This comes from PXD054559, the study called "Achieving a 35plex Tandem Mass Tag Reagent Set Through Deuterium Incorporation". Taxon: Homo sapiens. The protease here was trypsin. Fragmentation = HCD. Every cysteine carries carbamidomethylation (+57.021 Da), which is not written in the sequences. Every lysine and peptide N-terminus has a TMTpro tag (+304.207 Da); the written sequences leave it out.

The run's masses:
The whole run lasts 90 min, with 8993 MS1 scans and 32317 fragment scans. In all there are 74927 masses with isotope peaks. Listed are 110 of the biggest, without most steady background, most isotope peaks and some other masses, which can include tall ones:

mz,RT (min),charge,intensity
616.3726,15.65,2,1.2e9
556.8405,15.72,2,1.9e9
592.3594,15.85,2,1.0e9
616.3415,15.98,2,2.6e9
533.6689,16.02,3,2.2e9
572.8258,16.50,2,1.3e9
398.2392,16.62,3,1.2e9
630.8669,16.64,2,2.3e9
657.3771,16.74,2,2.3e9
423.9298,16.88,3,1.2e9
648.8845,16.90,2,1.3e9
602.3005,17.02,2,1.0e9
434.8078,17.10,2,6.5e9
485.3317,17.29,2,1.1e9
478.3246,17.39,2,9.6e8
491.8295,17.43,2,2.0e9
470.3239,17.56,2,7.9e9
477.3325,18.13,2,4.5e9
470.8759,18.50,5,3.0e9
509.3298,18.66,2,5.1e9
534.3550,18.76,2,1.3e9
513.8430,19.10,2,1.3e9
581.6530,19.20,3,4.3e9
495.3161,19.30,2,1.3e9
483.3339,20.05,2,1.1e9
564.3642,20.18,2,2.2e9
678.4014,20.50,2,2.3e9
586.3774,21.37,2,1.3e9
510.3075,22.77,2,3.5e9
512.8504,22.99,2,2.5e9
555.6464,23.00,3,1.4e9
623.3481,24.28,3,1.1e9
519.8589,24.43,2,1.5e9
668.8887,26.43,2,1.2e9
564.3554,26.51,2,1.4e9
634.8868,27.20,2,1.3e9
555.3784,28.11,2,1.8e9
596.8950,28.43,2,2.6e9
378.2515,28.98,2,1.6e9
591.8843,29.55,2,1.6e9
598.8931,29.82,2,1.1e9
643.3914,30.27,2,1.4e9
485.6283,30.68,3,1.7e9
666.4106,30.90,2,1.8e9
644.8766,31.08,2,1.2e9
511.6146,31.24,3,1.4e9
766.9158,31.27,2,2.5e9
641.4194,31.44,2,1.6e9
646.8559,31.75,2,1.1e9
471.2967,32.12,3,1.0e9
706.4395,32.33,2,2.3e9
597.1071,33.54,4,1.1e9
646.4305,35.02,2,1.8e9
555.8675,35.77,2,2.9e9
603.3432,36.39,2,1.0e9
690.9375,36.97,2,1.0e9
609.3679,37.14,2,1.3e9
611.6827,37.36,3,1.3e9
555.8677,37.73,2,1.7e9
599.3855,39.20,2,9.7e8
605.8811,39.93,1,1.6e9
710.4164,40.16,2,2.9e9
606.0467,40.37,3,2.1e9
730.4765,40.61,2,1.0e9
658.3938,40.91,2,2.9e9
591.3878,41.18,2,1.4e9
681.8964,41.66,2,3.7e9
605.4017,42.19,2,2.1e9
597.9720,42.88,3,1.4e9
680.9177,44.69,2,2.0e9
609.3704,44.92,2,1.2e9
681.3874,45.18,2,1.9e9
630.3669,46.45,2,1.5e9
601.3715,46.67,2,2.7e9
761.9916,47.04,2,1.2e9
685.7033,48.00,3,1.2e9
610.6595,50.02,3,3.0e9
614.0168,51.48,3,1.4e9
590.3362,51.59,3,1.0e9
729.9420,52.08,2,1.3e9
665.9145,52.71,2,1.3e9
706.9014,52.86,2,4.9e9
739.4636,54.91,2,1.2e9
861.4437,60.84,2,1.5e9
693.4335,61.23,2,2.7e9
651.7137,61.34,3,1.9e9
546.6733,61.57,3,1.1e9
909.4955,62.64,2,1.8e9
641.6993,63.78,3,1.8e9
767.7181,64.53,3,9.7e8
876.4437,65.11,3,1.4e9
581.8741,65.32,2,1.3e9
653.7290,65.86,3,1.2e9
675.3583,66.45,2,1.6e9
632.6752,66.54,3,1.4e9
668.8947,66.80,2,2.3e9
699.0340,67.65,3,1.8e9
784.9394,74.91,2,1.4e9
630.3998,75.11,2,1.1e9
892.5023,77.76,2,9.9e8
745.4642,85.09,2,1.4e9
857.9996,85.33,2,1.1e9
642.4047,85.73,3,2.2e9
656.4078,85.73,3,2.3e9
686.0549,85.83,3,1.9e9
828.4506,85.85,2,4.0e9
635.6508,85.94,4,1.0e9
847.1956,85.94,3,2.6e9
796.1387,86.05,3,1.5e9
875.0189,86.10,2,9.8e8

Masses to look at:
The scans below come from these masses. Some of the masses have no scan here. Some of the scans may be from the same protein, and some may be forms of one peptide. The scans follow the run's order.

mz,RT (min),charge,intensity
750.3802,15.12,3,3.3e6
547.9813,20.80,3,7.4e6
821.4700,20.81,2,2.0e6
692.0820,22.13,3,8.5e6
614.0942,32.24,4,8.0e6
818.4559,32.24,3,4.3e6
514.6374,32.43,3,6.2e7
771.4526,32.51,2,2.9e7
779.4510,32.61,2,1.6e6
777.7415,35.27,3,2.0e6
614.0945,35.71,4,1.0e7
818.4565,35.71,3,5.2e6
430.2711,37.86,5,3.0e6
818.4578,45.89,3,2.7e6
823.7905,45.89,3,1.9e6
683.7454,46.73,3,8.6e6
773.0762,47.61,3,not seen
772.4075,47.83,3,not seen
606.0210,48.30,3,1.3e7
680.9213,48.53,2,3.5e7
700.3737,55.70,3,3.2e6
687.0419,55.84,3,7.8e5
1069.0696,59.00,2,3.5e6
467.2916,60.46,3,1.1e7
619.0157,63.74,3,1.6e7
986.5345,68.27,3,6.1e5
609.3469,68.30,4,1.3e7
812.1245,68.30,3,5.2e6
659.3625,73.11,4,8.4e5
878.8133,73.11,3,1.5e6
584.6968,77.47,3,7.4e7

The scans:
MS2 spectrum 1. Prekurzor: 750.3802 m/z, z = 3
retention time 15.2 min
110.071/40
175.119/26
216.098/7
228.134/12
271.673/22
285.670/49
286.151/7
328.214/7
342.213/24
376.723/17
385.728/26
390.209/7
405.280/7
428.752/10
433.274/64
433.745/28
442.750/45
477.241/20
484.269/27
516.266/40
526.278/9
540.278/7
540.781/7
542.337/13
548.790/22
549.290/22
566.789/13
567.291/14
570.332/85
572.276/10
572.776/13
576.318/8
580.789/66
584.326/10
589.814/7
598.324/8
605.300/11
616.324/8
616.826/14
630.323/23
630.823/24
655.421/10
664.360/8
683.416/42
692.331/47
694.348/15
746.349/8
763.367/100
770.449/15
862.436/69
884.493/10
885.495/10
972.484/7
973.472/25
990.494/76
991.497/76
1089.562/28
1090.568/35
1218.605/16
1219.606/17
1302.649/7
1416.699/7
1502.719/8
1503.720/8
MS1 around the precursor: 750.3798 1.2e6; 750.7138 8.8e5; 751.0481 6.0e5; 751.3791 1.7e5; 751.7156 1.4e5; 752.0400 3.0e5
Potential peptides: {"QHLSNM(+15.99)EVQVASQSSQR": "secure"}
Assignments: 763.367 is y7, 570.332 is b2, 991.497 is y9 iso1, 990.494 is y9, 862.436 is y8, 580.789 is b7++, 433.274 is b1, 285.670 is b2++, 692.331 is y6, 442.750 is b5++, 683.416 is b3, 516.266 is b6++, 110.071 is imm. H, 1090.568 is y10 iso1, 1089.562 is y10, 433.745 is b5-H2O++, 175.119 is y1, 385.728 is b4++, 973.472 is y9-NH3, 630.823 is b8++ iso1, 342.213 is b3++, 630.323 is b8++, 477.241 is y4, 1219.606 is y11 iso1, 376.723 is b4-H2O++, 1218.605 is y11, 694.348 is b9++, 770.449 is b4, 572.776 is b7-NH3++ iso1, 542.337 is a2, 228.134 is internal VQ, 605.300 is y5, 885.495 is b5 iso1, 572.276 is b7-NH3++, 884.493 is b5, 655.421 is a3, 746.349 is y7-NH3, 1503.720 is y14-CH4SO iso1, 1502.719 is y14-CH4SO, 972.484 is y9-H2O, 390.209 is y3, 286.151 is y2-NH3, 405.280 is a1, 216.098 is internal SQ

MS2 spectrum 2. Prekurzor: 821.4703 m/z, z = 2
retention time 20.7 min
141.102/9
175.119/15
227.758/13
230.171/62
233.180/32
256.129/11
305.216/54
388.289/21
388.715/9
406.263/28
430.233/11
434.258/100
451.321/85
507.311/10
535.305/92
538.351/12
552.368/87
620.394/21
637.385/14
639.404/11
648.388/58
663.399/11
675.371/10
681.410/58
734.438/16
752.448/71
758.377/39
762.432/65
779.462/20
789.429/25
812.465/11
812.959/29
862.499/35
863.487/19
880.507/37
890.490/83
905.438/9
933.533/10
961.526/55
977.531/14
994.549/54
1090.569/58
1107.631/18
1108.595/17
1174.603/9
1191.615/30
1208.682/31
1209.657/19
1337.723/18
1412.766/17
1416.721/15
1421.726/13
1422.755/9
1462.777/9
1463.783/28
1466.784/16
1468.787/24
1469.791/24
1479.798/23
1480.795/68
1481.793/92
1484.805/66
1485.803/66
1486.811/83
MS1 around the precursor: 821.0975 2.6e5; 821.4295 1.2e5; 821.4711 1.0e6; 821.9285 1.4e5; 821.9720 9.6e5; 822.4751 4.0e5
Potential peptides: {"ETLNQAETK": "secure"}
Assignments: 434.258 is b1, 535.305 is b2, 552.368 is y2, 451.321 is y1, 890.490 is b5, 752.448 is y4, 762.432 is b4, 1090.569 is b7, 648.388 is b3, 681.410 is y3, 961.526 is b6, 305.216 is whole tag, 994.549 is y6, 880.507 is y5, 862.499 is y5-H2O, 1208.682 is y8, 1191.615 is b8, 812.959 is parent-NH3++, 406.263 is a1, 620.394 is a3, 863.487 is y5-NH3, 1107.631 is y7, 734.438 is y4-H2O, 977.531 is y6-NH3, 812.465 is parent-H2O++, 663.399 is y3-H2O, 933.533 is a6, 507.311 is a2

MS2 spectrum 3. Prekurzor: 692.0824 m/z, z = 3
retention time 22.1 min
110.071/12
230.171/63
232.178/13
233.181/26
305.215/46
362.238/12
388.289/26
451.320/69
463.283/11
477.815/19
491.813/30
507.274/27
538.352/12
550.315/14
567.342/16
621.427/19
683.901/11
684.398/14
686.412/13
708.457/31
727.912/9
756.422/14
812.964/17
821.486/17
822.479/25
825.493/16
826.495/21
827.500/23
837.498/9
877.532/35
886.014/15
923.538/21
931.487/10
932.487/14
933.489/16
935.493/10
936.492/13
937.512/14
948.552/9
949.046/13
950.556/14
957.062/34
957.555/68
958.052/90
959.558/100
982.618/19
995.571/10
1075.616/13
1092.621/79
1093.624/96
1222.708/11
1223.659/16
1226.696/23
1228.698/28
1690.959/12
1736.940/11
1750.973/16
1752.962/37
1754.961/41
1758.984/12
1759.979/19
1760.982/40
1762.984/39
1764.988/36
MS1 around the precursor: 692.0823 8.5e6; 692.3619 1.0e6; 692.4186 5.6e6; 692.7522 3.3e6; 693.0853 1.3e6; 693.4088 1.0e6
Potential peptides: {"GTSKPGTESGLK": "secure"}
Assignments: 1093.624 is y8 iso1, 1092.621 is y8, 451.320 is y1, 305.215 is whole tag, 708.457 is y4, 491.813 is b4++, 982.618 is b4, 621.427 is y3, 550.315 is b3, 684.398 is b8++ iso1, 686.412 is parent-NH3+++, 362.238 is b1, 463.283 is b2, 683.901 is b8++, 995.571 is y7, 837.498 is y5

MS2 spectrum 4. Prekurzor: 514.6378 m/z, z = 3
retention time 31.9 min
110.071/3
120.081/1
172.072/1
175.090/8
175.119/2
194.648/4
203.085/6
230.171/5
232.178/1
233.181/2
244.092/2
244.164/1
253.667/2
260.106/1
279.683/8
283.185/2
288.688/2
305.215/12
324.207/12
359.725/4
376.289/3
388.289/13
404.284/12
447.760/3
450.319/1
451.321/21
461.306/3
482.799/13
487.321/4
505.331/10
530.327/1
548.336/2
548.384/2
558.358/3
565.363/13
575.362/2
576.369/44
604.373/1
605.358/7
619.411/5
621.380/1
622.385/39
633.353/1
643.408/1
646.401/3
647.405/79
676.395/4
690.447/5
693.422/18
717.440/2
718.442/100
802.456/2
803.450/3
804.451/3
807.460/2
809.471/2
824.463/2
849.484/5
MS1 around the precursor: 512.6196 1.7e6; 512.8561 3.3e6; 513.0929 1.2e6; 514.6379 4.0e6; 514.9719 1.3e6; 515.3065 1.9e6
Potential peptides: {"VTAAAMAGNK": "secure"}
Assignments: 718.442 is b5, 647.405 is b4, 576.369 is b3, 622.385 is y3, 451.321 is y1, 693.422 is y4, 565.363 is y2, 404.284 is b1, 305.215 is whole tag, 505.331 is b2, 175.090 is internal AM-CO, 605.358 is y3-NH3, 203.085 is internal AM, 690.447 is a5, 849.484 is b6, 619.411 is a4, 487.321 is b2-H2O, 676.395 is y4-NH3, 558.358 is b3-H2O, 376.289 is a1, 824.463 is y5, 548.336 is y2-NH3, 283.185 is y2++, 172.072 is internal GN, 260.106 is internal MAG, 604.373 is y3-H2O

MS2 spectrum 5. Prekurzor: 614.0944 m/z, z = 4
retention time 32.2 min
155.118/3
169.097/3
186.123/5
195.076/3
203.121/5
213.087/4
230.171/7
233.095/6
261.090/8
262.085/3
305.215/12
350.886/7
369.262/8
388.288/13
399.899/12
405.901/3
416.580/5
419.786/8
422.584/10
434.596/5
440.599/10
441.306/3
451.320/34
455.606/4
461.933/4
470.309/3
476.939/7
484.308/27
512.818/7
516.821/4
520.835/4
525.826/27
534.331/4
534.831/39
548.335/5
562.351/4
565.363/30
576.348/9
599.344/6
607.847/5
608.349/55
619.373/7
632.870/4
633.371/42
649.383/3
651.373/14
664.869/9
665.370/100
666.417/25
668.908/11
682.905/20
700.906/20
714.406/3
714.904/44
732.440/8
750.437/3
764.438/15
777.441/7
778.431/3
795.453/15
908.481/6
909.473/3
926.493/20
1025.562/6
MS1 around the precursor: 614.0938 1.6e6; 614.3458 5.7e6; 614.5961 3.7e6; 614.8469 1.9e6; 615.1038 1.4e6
Potential peptides: {"KTETM(+15.99)NVVMETNK": "secure"}
Assignments: 665.370 is b6++, 608.349 is b5++, 714.904 is b7++, 534.831 is b4++, 451.320 is y1, 565.363 is y2, 525.826 is b4-H2O++, 484.308 is b3++, 666.417 is y3, 926.493 is y5, 764.438 is b8++, 795.453 is y4, 305.215 is whole tag, 369.262 is b1++, 261.090 is internal ME, 419.786 is b2++, 777.441 is y4-H2O, 1025.562 is y6, 233.095 is internal ME-CO, 599.344 is b5-H2O++, 908.481 is y5-H2O, 548.335 is y2-NH3, 649.383 is y3-NH3, 262.085 is internal M(+15.99)N, 909.473 is y5-NH3, 778.431 is y4-NH3

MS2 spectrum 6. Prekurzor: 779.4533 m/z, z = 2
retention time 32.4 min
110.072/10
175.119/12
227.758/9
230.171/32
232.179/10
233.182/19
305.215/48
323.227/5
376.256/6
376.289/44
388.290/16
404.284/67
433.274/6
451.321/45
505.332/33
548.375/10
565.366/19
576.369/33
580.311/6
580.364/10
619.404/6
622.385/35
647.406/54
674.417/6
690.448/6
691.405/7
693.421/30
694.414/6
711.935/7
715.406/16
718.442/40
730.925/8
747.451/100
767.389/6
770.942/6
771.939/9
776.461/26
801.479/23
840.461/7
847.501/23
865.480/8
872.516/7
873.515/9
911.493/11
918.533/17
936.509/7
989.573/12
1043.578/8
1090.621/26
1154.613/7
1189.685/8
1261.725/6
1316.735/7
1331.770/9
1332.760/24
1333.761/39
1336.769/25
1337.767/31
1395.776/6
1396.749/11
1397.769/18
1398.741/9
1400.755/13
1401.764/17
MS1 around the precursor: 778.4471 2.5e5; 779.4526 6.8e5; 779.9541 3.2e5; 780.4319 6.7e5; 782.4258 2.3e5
Compared with scan 4, the neutral mass is about 16.00 Da heavier. The peaks in common include scan 4's b2, b3, b4, b5, y1, y2, y3 and y4. Shifted by that mass: scan 4's b6 to 865.480, y5 to 840.461.
Potential peptides: {"VTAAAM(+15.99)AGNK": "secure"}
Assignments: 747.451 is parent-CH4SO++, 404.284 is b1, 647.406 is b4, 305.215 is whole tag, 451.321 is y1, 376.289 is a1, 718.442 is b5, 622.385 is y3, 576.369 is b3, 505.332 is b2, 693.421 is y4, 776.461 is y5-CH4SO, 1090.621 is y9-CH4SO, 801.479 is b6-CH4SO, 847.501 is y6-CH4SO, 565.366 is y2, 918.533 is y7-CH4SO, 989.573 is y8-CH4SO, 911.493 is y6, 548.375 is a3, 1043.578 is b9-CH4SO, 865.480 is b6, 1154.613 is y9, 936.509 is b7, 872.516 is b7-CH4SO, 840.461 is y5, 770.942 is parent-NH3++, 690.448 is a5

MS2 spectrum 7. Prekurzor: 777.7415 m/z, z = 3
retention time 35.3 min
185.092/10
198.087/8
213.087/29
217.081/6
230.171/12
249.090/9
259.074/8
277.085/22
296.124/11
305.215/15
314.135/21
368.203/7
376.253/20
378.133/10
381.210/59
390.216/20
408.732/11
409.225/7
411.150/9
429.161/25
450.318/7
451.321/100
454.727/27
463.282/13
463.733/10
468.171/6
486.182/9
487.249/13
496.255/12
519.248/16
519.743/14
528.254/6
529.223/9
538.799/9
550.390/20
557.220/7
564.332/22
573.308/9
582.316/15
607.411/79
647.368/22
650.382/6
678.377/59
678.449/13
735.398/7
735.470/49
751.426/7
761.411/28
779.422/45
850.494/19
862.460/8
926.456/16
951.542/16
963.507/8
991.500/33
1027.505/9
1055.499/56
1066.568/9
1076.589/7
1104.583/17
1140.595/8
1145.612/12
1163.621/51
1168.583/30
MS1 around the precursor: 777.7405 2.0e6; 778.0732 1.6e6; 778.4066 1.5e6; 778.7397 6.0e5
Potential peptides: {"ASTNTM(+15.99)ELPDTN(+0.98)GAGVK": "secure"}
Assignments: 451.321 is y1, 607.411 is y3, 678.377 is b4, 1055.499 is b7, 1163.621 is y9, 735.470 is y5, 779.422 is b5, 991.500 is b7-CH4SO, 1168.583 is b8, 213.087 is internal PD, 761.411 is b5-H2O, 429.161 is internal PDTN(+0.98), 564.332 is b3, 277.085 is internal M(+15.99)E, 314.135 is internal PDT, 376.253 is b1, 550.390 is y2, 850.494 is y6, 1104.583 is b8-CH4SO, 951.542 is y7, 926.456 is b6, 582.316 is y9++, 305.215 is whole tag, 463.282 is b2, 678.449 is y4, 1145.612 is y9-H2O, 296.124 is internal PDT-H2O, 378.133 is internal TM(+15.99)E, 185.092 is internal PD-CO, 1027.505 is a7, 1066.568 is y8, 486.182 is internal PDTN(+0.98)G, 573.308 is y9-H2O++, 249.090 is internal TM(+15.99), 259.074 is internal M(+15.99)E-H2O, 1140.595 is a8, 862.460 is b6-CH4SO, 557.220 is internal PDTN(+0.98)GA, 751.426 is a5, 217.081 is internal DT, 650.382 is a4

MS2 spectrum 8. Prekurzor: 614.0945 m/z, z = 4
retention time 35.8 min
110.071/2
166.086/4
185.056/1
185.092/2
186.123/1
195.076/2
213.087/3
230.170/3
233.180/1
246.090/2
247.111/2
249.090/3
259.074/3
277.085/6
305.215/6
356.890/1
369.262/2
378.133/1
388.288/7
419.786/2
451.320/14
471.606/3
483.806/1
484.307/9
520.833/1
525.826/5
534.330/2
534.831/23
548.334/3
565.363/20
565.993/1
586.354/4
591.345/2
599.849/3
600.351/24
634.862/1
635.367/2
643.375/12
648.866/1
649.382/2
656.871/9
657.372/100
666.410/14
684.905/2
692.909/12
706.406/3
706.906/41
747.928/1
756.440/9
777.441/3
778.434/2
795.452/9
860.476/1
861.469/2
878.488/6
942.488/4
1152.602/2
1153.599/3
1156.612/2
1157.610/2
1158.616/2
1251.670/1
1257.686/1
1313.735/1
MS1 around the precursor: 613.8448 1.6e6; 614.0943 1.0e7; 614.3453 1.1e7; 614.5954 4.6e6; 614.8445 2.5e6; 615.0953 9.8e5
The same precursor as scan 5, but 4 min later. A modification may sit on another residue here, which would move the fragments between the two sites. Recurring here: that scan's b1++, b2++, b3++, b4++, y1, y2, y3 and y4.
Potential peptides: {"KTETMNVVM(+15.99)ETNK": "secure"}
Assignments: 657.372 is b6++, 706.906 is b7++, 600.351 is b5++, 534.831 is b4++, 565.363 is y2, 451.320 is y1, 666.410 is y3, 795.452 is y4, 756.440 is b8++, 484.307 is b3++, 305.215 is whole tag, 878.488 is y5-CH4SO, 277.085 is internal M(+15.99)E, 525.826 is b4-H2O++, 942.488 is y5, 777.441 is y4-H2O, 259.074 is internal M(+15.99)E-H2O, 548.334 is y2-NH3, 249.090 is internal M(+15.99)E-CO, 369.262 is b1++, 649.382 is y3-NH3, 247.111 is internal VM(+15.99), 591.345 is b5-H2O++, 419.786 is b2++, 246.090 is internal MN, 747.928 is b8-NH3++, 378.133 is internal M(+15.99)ET, 1313.735 is b6

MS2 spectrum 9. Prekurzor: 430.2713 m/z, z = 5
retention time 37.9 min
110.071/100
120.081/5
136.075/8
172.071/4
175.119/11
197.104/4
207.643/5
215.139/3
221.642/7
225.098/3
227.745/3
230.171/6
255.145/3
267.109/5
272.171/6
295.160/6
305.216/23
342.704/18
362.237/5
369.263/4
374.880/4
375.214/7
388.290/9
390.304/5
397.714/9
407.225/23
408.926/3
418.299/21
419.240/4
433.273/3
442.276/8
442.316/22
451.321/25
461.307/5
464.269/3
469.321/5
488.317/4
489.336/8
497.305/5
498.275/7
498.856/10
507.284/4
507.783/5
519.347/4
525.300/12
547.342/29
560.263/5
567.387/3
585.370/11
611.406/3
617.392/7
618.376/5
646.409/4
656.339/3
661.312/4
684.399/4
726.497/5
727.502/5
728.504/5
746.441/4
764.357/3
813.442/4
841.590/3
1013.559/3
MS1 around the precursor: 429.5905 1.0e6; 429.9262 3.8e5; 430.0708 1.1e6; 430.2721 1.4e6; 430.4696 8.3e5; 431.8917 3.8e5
Potential peptides: {"LEHEISHLKK as its M+1 isotope": "secure"}
Assignments: 110.071 is imm. H, 547.342 is b2, 451.321 is y1, 407.225 is b4++, 305.216 is whole tag, 442.316 is y2++, 418.299 is b1, 342.704 is b3++, 498.856 is y3++, 498.275 is b6-H2O++, 390.304 is a1, 507.783 is b6++ iso1, 267.109 is internal EH, 488.317 is y7+++, 197.104 is internal SH-CO, 507.284 is b6++, 684.399 is b3, 813.442 is b4, 519.347 is a2, 1013.559 is b6, 567.387 is y4++, 225.098 is internal SH

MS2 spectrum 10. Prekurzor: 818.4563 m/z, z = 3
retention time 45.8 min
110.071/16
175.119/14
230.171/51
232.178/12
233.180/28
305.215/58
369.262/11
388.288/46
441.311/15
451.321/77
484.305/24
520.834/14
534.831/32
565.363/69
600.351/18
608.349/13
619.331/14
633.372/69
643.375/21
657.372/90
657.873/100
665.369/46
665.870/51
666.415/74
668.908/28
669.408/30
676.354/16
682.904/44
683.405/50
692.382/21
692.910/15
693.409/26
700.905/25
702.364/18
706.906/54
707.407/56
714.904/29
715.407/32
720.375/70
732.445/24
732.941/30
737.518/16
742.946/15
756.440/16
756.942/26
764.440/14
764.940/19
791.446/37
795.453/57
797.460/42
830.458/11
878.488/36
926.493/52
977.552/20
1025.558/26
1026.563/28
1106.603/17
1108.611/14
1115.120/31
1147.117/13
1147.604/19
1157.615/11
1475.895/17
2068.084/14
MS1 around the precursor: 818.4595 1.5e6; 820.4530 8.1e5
The same neutral mass as scan 5, in a different charge state, but 14 min later. Recurring here: that scan's b7++, b8++, y1, y2, y3, y4, y5 and y6.
Potential peptides: {"KTETM(+15.99)NVVMETNK": "secure"}
Assignments: 451.321 is y1, 666.415 is y3, 565.363 is y2, 305.215 is whole tag, 795.453 is y4, 926.493 is y5, 665.870 is b6++ iso1, 665.369 is b6++, 534.831 is b4++, 715.407 is b7++ iso1, 714.904 is b7++, 1026.563 is y6 iso1, 1025.558 is y6, 484.305 is b3++, 764.940 is b8++ iso1, 737.518 is b1, 764.440 is b8++, 608.349 is b5++, 369.262 is b1++

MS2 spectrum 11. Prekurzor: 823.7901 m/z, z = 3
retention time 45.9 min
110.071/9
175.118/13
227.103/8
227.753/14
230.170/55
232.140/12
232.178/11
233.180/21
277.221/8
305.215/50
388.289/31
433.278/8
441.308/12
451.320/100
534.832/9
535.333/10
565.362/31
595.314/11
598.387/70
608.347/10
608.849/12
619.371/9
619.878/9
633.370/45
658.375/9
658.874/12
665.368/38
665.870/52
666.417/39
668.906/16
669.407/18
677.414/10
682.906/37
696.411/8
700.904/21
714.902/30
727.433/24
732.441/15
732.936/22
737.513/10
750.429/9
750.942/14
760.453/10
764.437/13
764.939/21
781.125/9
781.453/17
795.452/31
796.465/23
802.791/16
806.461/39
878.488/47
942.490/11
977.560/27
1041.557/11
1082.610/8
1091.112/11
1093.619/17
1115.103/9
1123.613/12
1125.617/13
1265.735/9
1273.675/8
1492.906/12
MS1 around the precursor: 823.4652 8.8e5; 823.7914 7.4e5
Against scan 8, this peptide measures about 16.00 Da heavier. The peaks in common include scan 8's b4++, y1, y2, y3, y4 and y5. Shifted by that mass, divided by the ion's charge: that scan's b5++ to 608.347, b6++ to 665.368, b7++ to 714.902, b8++ to 764.437.
Potential peptides: {"KTETM(+15.99)NVVM(+15.99)ETNK": "secure"}
Assignments: 451.320 is y1, 665.870 is b6++ iso1, 305.215 is whole tag, 878.488 is y5-CH4SO, 666.417 is y3, 665.368 is b6++, 565.362 is y2, 795.452 is y4, 714.902 is b7++, 977.560 is y6-CH4SO, 764.939 is b8++ iso1, 764.437 is b8++, 608.849 is b5++ iso1, 942.490 is y5, 1041.557 is y6, 608.347 is b5++, 737.513 is b1, 535.333 is b4++ iso1, 534.832 is b4++, 1265.735 is b6-CH4SO

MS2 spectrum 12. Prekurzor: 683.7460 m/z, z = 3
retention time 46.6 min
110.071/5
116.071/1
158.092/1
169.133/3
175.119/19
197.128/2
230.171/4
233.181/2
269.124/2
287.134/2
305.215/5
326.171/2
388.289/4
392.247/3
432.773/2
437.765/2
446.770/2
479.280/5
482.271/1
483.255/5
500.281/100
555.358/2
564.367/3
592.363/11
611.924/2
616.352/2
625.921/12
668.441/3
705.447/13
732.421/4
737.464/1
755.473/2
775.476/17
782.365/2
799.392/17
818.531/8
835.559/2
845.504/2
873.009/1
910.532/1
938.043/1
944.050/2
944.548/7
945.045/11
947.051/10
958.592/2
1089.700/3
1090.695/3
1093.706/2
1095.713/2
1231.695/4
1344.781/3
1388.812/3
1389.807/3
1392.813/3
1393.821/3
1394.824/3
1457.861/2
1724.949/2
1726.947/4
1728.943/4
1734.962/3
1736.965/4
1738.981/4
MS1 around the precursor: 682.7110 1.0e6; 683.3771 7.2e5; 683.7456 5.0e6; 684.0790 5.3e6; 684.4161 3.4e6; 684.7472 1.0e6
Potential peptides: {"SSIIIKPSDPVER": "secure"}
Assignments: 500.281 is y4, 175.119 is y1, 799.392 is y7, 775.476 is b9++, 705.447 is b4, 625.921 is b6++, 592.363 is b3, 818.531 is b5, 483.255 is y4-NH3, 479.280 is b2, 305.215 is whole tag, 1231.695 is y8, 732.421 is internal KPSD, 392.247 is b1, 564.367 is a3, 169.133 is internal PV-CO, 1344.781 is y9, 1457.861 is y10, 287.134 is y2-NH3, 197.128 is internal PV, 782.365 is y7-NH3, 326.171 is internal PVE, 616.352 is y8++, 482.271 is y4-H2O, 158.092 is y1-NH3

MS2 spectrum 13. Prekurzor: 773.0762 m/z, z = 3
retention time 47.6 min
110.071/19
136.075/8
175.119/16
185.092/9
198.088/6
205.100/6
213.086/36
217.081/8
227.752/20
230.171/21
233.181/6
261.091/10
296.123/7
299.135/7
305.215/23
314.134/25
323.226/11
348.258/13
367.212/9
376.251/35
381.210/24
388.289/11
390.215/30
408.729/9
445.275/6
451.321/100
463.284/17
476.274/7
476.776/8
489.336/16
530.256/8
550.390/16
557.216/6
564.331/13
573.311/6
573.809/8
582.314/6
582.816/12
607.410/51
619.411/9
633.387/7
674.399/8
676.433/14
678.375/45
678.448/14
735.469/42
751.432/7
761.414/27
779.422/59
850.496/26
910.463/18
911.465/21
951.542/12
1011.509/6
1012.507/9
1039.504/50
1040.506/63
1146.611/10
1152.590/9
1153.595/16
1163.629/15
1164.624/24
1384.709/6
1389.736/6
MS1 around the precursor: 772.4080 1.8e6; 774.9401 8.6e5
Potential peptides: {"ASTNTMELPDTN(+0.98)GAGVK as its M+2 isotope": "probable"}
Assignments: 451.321 is y1, 1040.506 is b7 iso1, 779.422 is b5, 607.410 is y3, 1039.504 is b7, 678.375 is b4, 735.469 is y5, 213.086 is internal PD, 376.251 is b1, 761.414 is b5-H2O, 850.496 is y6, 314.134 is internal PDT, 1164.624 is y9 iso1, 305.215 is whole tag, 911.465 is b6 iso1, 910.463 is b6, 463.284 is b2, 550.390 is y2, 1153.595 is b8 iso1, 1163.629 is y9, 678.448 is y4, 564.331 is b3, 348.258 is a1, 582.816 is y9++ iso1, 951.542 is y7, 261.091 is internal ME, 1012.507 is a7 iso1, 185.092 is internal PD-CO, 1152.590 is b8, 573.809 is y9-H2O++ iso1, 476.776 is y7++ iso1, 217.081 is internal DT, 751.432 is a5, 296.123 is internal PDT-H2O, 476.274 is y7++, 573.311 is y9-H2O++, 1011.509 is a7, 445.275 is b2-H2O, 582.314 is y9++

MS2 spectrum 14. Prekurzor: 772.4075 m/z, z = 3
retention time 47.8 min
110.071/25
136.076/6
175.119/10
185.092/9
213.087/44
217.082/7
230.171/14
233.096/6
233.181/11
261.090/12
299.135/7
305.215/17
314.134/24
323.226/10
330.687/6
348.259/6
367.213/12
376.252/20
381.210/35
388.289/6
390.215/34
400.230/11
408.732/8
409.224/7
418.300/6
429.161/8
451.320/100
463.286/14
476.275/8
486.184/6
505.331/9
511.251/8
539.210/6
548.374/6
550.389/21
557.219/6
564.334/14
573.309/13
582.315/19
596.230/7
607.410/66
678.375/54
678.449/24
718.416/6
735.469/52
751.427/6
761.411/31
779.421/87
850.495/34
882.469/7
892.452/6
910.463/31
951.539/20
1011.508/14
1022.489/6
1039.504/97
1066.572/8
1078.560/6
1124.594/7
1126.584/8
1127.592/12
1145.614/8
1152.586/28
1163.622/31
Compared with scan 7, this peptide measures about 16.00 Da lighter. The peaks in common include scan 7's y3, y4, y5, y6, y7, y8, y9 and y9++. Moved by the same mass: that scan's b6 to 910.463, b7 to 1039.504, b8 to 1152.586.
Potential peptides: {"ASTNTMELPDTN(+0.98)GAGVK": "secure"}
Assignments: 451.320 is y1, 1039.504 is b7, 779.421 is b5, 607.410 is y3, 678.375 is b4, 735.469 is y5, 213.087 is internal PD, 850.495 is y6, 1163.622 is y9, 761.411 is b5-H2O, 910.463 is b6, 1152.586 is b8, 678.449 is y4, 314.134 is internal PDT, 550.389 is y2, 376.252 is b1, 951.539 is y7, 582.315 is y9++, 305.215 is whole tag, 1011.508 is a7, 564.334 is b3, 463.286 is b2, 573.309 is y9-H2O++, 261.090 is internal ME, 185.092 is internal PD-CO, 1145.614 is y9-H2O, 1066.572 is y8, 476.275 is y7++, 429.161 is internal PDTN(+0.98), 882.469 is a6, 217.082 is internal DT, 1124.594 is a8, 233.096 is internal TM, 486.184 is internal PDTN(+0.98)G, 892.452 is b6-H2O, 557.219 is internal PDTN(+0.98)GA, 348.259 is a1, 751.427 is a5

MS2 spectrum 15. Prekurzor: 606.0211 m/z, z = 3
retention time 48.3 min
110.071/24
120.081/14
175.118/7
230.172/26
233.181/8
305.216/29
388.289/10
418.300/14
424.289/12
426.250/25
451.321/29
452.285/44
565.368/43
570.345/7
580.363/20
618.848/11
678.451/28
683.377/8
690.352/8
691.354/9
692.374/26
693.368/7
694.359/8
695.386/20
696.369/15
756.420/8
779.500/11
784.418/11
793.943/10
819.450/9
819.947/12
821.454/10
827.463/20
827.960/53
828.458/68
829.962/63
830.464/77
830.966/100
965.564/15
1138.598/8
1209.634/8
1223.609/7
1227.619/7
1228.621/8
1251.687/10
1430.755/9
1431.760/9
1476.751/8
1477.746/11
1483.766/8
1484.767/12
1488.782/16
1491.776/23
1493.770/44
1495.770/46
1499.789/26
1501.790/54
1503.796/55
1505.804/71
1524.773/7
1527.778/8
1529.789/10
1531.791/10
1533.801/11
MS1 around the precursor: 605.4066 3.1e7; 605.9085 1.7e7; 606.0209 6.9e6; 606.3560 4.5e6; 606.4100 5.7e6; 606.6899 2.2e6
Potential peptides: {"FILTADRDEK": "secure"}
Assignments: 452.285 is b1, 565.368 is b2, 451.321 is y1, 305.216 is whole tag, 678.451 is b3, 426.250 is y4++, 695.386 is y3, 580.363 is y2, 965.564 is b6, 120.081 is imm. F, 424.289 is a1, 779.500 is b4, 618.848 is b8++, 1251.687 is y8, 1138.598 is y7, 683.377 is b9++

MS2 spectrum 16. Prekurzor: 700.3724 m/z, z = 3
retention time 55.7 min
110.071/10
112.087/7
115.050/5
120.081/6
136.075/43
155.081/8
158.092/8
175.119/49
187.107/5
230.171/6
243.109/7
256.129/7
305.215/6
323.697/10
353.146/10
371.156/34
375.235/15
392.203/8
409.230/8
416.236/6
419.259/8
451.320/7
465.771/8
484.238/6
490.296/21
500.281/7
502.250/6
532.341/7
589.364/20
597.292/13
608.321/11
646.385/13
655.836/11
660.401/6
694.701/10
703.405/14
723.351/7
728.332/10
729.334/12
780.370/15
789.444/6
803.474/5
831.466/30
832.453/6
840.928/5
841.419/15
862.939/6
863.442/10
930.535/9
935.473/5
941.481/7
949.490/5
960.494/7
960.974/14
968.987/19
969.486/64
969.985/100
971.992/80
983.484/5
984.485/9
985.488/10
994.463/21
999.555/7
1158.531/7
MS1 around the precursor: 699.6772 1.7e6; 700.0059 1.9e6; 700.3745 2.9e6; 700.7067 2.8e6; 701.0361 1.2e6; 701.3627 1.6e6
Potential peptides: unidentified

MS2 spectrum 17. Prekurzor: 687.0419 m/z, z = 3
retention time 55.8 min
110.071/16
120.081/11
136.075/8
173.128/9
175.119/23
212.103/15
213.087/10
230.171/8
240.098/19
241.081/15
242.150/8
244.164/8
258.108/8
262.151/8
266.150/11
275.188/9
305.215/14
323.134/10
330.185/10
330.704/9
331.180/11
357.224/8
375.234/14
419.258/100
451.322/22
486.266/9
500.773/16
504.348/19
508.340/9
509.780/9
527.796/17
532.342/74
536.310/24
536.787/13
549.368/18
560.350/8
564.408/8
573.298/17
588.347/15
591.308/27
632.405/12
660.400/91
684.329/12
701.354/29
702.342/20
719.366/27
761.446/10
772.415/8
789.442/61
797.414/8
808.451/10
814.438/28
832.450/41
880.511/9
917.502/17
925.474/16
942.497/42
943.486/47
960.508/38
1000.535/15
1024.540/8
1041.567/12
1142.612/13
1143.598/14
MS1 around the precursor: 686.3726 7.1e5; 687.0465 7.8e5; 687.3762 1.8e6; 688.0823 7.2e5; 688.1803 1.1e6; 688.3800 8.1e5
Potential peptides: {"NLQEQTVQLQSE(-18.01)LSR": "uncertain", "NLQEQTVQLQS(-18.01)ELSR": "outside chance", "NLQEQT(-18.01)VQLQSELSR": "outside chance"}
The doubt is over which residue is modified.
Assignments, taking the likeliest candidate: 419.258 is b1, 660.400 is b3, 532.342 is b2, 789.442 is b4, 942.497 is y8, 701.354 is y6, 814.438 is y7, 175.119 is y1, 240.098 is internal QE-H2O, 504.348 is a2, 573.298 is y5, 917.502 is b5, 925.474 is y8-NH3, 1000.535 is b6-H2O, 305.215 is whole tag, 375.234 is y3, 1142.612 is y10, 632.405 is a3, 1041.567 is y9, 684.329 is y6-NH3, 761.446 is a4, 486.266 is y4, 242.150 is internal LQ, 258.108 is internal QE, 262.151 is y2, 1024.540 is y9-NH3, 772.415 is b4-NH3, 797.414 is y7-NH3, 357.224 is y3-H2O

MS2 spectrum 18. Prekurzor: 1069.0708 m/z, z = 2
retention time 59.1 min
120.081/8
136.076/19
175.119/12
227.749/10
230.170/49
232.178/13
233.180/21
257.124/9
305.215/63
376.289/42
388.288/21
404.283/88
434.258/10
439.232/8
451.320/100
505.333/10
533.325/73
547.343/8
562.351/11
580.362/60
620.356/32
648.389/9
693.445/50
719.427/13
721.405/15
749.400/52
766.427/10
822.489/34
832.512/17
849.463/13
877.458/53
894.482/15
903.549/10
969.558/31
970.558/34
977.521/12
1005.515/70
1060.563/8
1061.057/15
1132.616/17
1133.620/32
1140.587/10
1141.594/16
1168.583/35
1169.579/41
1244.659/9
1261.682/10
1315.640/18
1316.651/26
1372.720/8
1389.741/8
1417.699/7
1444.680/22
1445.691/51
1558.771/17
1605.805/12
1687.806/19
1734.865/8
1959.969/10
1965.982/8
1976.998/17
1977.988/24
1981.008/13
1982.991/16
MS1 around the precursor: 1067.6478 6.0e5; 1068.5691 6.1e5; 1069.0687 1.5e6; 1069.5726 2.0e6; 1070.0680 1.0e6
Potential peptides: {"VESEQQYFEIEK": "secure"}
Assignments: 451.320 is y1, 404.283 is b1, 533.325 is b2, 1005.515 is b6, 305.215 is whole tag, 580.362 is y2, 877.458 is b5, 749.400 is b4, 693.445 is y3, 376.289 is a1, 1169.579 is b7 iso1, 1168.583 is b7, 822.489 is y4, 970.558 is y5 iso1, 620.356 is b3, 969.558 is y5, 1316.651 is b8 iso1, 1444.680 is b9, 136.076 is imm. Y, 1315.640 is b8, 1132.616 is y6, 1061.057 is parent-NH3++ iso1, 721.405 is a4, 849.463 is a5, 977.521 is a6, 562.351 is y2-H2O, 1140.587 is a7, 505.333 is a2, 257.124 is internal QQ, 120.081 is imm. F, 1060.563 is parent-NH3++

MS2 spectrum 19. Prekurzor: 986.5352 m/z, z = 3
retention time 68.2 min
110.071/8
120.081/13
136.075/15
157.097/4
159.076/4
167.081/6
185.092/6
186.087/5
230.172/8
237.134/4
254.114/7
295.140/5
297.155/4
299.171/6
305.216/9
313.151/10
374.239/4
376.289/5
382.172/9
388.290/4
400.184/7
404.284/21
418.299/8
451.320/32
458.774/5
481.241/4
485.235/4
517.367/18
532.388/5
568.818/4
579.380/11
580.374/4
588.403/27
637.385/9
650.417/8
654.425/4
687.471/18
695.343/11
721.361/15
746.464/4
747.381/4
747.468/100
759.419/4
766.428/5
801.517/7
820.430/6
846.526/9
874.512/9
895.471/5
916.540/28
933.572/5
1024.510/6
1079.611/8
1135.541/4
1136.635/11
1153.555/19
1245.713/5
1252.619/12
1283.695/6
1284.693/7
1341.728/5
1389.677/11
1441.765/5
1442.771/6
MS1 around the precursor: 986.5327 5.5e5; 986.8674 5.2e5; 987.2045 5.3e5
Potential peptides: {"VIAVNDYGFGTPSSPSQSVPAQK": "secure"}
Assignments: 747.468 is y4, 451.320 is y1, 916.540 is b6, 588.403 is b3, 404.284 is b1, 687.471 is b4, 517.367 is b2, 136.075 is imm. Y, 120.081 is imm. F, 1136.635 is b8, 579.380 is y2, 313.151 is internal PSQ, 305.216 is whole tag, 650.417 is y3, 1079.611 is b7, 801.517 is b5, 400.184 is internal AVND, 1284.693 is b9 iso1, 167.081 is internal PS-H2O, 1442.771 is b11 iso1, 185.092 is internal PS, 1283.695 is b9, 376.289 is a1, 1245.713 is y9, 933.572 is y6, 295.140 is internal PSQ-H2O, 1441.765 is b11, 458.774 is y6-NH3++, 374.239 is y4++, 297.155 is internal PAQ, 157.097 is internal PS-CO, 159.076 is internal GT

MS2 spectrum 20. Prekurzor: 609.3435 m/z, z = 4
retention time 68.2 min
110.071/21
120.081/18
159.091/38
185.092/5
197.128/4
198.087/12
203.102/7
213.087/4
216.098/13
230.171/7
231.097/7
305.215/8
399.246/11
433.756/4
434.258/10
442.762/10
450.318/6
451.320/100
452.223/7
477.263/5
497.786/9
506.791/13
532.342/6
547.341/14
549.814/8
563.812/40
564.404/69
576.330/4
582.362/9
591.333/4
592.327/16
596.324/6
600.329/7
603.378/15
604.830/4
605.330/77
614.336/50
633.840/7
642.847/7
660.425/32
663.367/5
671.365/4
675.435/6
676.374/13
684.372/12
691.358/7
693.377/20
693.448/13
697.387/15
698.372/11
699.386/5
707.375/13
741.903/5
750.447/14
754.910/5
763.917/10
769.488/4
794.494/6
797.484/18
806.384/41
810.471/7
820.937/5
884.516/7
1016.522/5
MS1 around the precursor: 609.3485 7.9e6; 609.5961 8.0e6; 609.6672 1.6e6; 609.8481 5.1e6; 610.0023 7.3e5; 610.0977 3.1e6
Potential peptides: {"ELLHSQNTWLNTELK": "secure"}
Assignments: 451.320 is y1, 605.330 is b8-H2O++, 564.404 is y2, 614.336 is b8++, 563.812 is b7++, 159.091 is imm. W, 660.425 is b3, 110.071 is imm. H, 797.484 is b4, 547.341 is b2, 216.098 is internal SQ, 707.375 is b9++, 693.448 is y3, 506.791 is b6++, 198.087 is internal SQ-H2O, 399.246 is b4++, 698.372 is b9-H2O++, 763.917 is b10++, 442.762 is b5++, 434.258 is b1, 497.786 is b6-H2O++, 305.215 is whole tag, 203.102 is internal TE-CO, 884.516 is b5, 231.097 is internal TE, 794.494 is y4, 675.435 is y3-H2O, 820.937 is b11++, 754.910 is b10-H2O++, 433.756 is b5-H2O++, 213.087 is internal TE-H2O, 769.488 is a4

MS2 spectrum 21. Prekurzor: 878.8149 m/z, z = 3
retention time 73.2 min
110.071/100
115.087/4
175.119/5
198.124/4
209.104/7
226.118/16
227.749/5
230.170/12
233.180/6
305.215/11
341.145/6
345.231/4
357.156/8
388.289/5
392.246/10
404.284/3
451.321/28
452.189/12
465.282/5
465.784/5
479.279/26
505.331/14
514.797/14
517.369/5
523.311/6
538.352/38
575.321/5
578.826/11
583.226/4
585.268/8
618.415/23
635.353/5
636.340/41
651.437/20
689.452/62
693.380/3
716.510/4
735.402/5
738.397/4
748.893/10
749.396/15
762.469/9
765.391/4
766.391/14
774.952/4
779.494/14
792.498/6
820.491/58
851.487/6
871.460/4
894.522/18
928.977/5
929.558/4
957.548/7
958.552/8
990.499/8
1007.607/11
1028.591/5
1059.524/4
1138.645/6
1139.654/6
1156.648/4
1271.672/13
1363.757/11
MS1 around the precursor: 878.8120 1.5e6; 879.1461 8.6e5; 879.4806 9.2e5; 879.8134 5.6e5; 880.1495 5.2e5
Potential peptides: {"SILAMHAQDPQMLDQLSK": "secure"}
Assignments: 110.071 is imm. H, 689.452 is b4, 820.491 is b5, 636.340 is b9++, 538.352 is y2, 451.321 is y1, 479.279 is b6++, 618.415 is b3, 651.437 is y3, 894.522 is y5, 226.118 is internal PQ, 749.396 is b11++ iso1, 514.797 is b7++, 779.494 is y4, 505.331 is b2, 1271.672 is b9, 452.189 is internal HAQD, 1363.757 is y9, 305.215 is whole tag, 578.826 is b8++, 1007.607 is y6, 392.246 is b1, 748.893 is b11++, 762.469 is y4-NH3, 958.552 is b6 iso1, 585.268 is internal PQMLD, 357.156 is internal PQM, 957.548 is b6, 209.104 is internal HA, 341.145 is internal QDP, 1139.654 is y7 iso1, 1138.645 is y7, 792.498 is a5, 1028.591 is b7, 198.124 is internal PQ-CO, 929.558 is a6, 1156.648 is b8

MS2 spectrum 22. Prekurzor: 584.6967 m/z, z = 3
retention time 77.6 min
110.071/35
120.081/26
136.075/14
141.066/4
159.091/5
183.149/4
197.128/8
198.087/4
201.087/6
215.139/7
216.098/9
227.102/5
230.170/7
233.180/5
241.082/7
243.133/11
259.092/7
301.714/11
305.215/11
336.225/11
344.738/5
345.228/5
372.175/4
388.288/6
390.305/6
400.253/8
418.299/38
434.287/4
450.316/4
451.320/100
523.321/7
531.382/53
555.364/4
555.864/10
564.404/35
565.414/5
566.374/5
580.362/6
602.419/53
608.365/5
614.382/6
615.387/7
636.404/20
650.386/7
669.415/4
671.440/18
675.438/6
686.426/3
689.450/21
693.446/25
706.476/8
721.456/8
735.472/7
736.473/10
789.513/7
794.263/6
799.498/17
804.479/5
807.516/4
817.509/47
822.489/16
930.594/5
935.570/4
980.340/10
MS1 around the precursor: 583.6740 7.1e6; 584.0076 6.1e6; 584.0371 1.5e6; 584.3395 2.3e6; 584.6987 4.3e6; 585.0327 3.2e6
Potential peptides: {"LLASQLEEIK": "secure"}
Assignments: 451.320 is y1, 531.382 is b2, 602.419 is b3, 817.509 is b5, 418.299 is b1, 564.404 is y2, 693.446 is y3, 689.450 is b4, 671.440 is b4-H2O, 799.498 is b5-H2O, 822.489 is y4, 243.133 is internal LE, 305.215 is whole tag, 216.098 is internal SQ, 215.139 is internal LE-CO, 259.092 is internal EE, 241.082 is internal EE-H2O, 789.513 is a5, 390.305 is a1, 675.438 is y3-H2O, 804.479 is y4-H2O, 930.594 is b6, 935.570 is y5, 198.087 is internal SQ-H2O, 372.175 is internal LEE

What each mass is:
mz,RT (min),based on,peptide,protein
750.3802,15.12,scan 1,QHLSNM(+15.99)EVQVASQSSQR,TPR
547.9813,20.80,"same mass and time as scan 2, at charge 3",ETLNQAETK,TPR
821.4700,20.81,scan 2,ETLNQAETK,TPR
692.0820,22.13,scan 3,GTSKPGTESGLK,LUZP1
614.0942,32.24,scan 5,KTETM(+15.99)NVVMETNK,TPR
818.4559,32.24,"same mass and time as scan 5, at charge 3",KTETM(+15.99)NVVMETNK,TPR
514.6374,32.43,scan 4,VTAAAMAGNK,TPR
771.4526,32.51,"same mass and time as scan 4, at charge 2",VTAAAMAGNK,TPR
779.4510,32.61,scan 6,VTAAAM(+15.99)AGNK,TPR
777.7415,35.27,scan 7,ASTNTM(+15.99)ELPDTN(+0.98)GAGVK,LUZP1
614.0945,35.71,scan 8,KTETMNVVM(+15.99)ETNK,TPR
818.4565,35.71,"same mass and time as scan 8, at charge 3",KTETMNVVM(+15.99)ETNK,TPR
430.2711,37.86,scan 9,LEHEISHLKK as its M+1 isotope,TPR
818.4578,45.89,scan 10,KTETM(+15.99)NVVMETNK,TPR
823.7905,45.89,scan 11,KTETM(+15.99)NVVM(+15.99)ETNK,TPR
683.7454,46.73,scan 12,SSIIIKPSDPVER,LUZP1
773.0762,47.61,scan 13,ASTNTMELPDTN(+0.98)GAGVK as its M+2 isotope,LUZP1
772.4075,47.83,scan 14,ASTNTMELPDTN(+0.98)GAGVK,LUZP1
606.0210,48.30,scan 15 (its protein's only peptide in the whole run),FILTADRDEK,WDR4 (rests on one peptide)
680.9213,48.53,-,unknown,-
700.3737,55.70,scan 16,unknown,-
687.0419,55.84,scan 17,NLQEQTVQLQSE(-18.01)LSR (only a guess),"TPR, if the peptide is right"
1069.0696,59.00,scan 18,VESEQQYFEIEK,TPR
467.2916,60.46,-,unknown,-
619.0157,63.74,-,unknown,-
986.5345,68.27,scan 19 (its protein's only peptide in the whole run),VIAVNDYGFGTPSSPSQSVPAQK,SDK2 (rests on one peptide)
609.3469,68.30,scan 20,ELLHSQNTWLNTELK,TPR
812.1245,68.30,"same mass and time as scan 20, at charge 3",ELLHSQNTWLNTELK,TPR
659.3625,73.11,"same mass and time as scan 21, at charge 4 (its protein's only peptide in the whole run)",SILAMHAQDPQMLDQLSK,LDB1 (rests on one peptide)
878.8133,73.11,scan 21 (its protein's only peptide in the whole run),SILAMHAQDPQMLDQLSK,LDB1 (rests on one peptide)
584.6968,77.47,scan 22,LLASQLEEIK,LUZP1

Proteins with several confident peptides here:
- Scans 1, 2, 4, 5, 6, 8, 9, 10, 11, 18 and 20: 7 peptides of Nucleoprotein TPR (TPR, P12270). These scans cover residues 48-59, 188-202, 844-853, 906-922, 1265-1277, 1481-1489 and 1681-1690 of its 2363 residues. Scan 17 may belong here too.
- Scans 3, 7, 12, 13, 14 and 22: 4 peptides of Leucine zipper protein 1 (LUZP1, Q86V48). These scans cover residues 335-344, 490-501, 723-739 and 877-889 of its 1076 residues.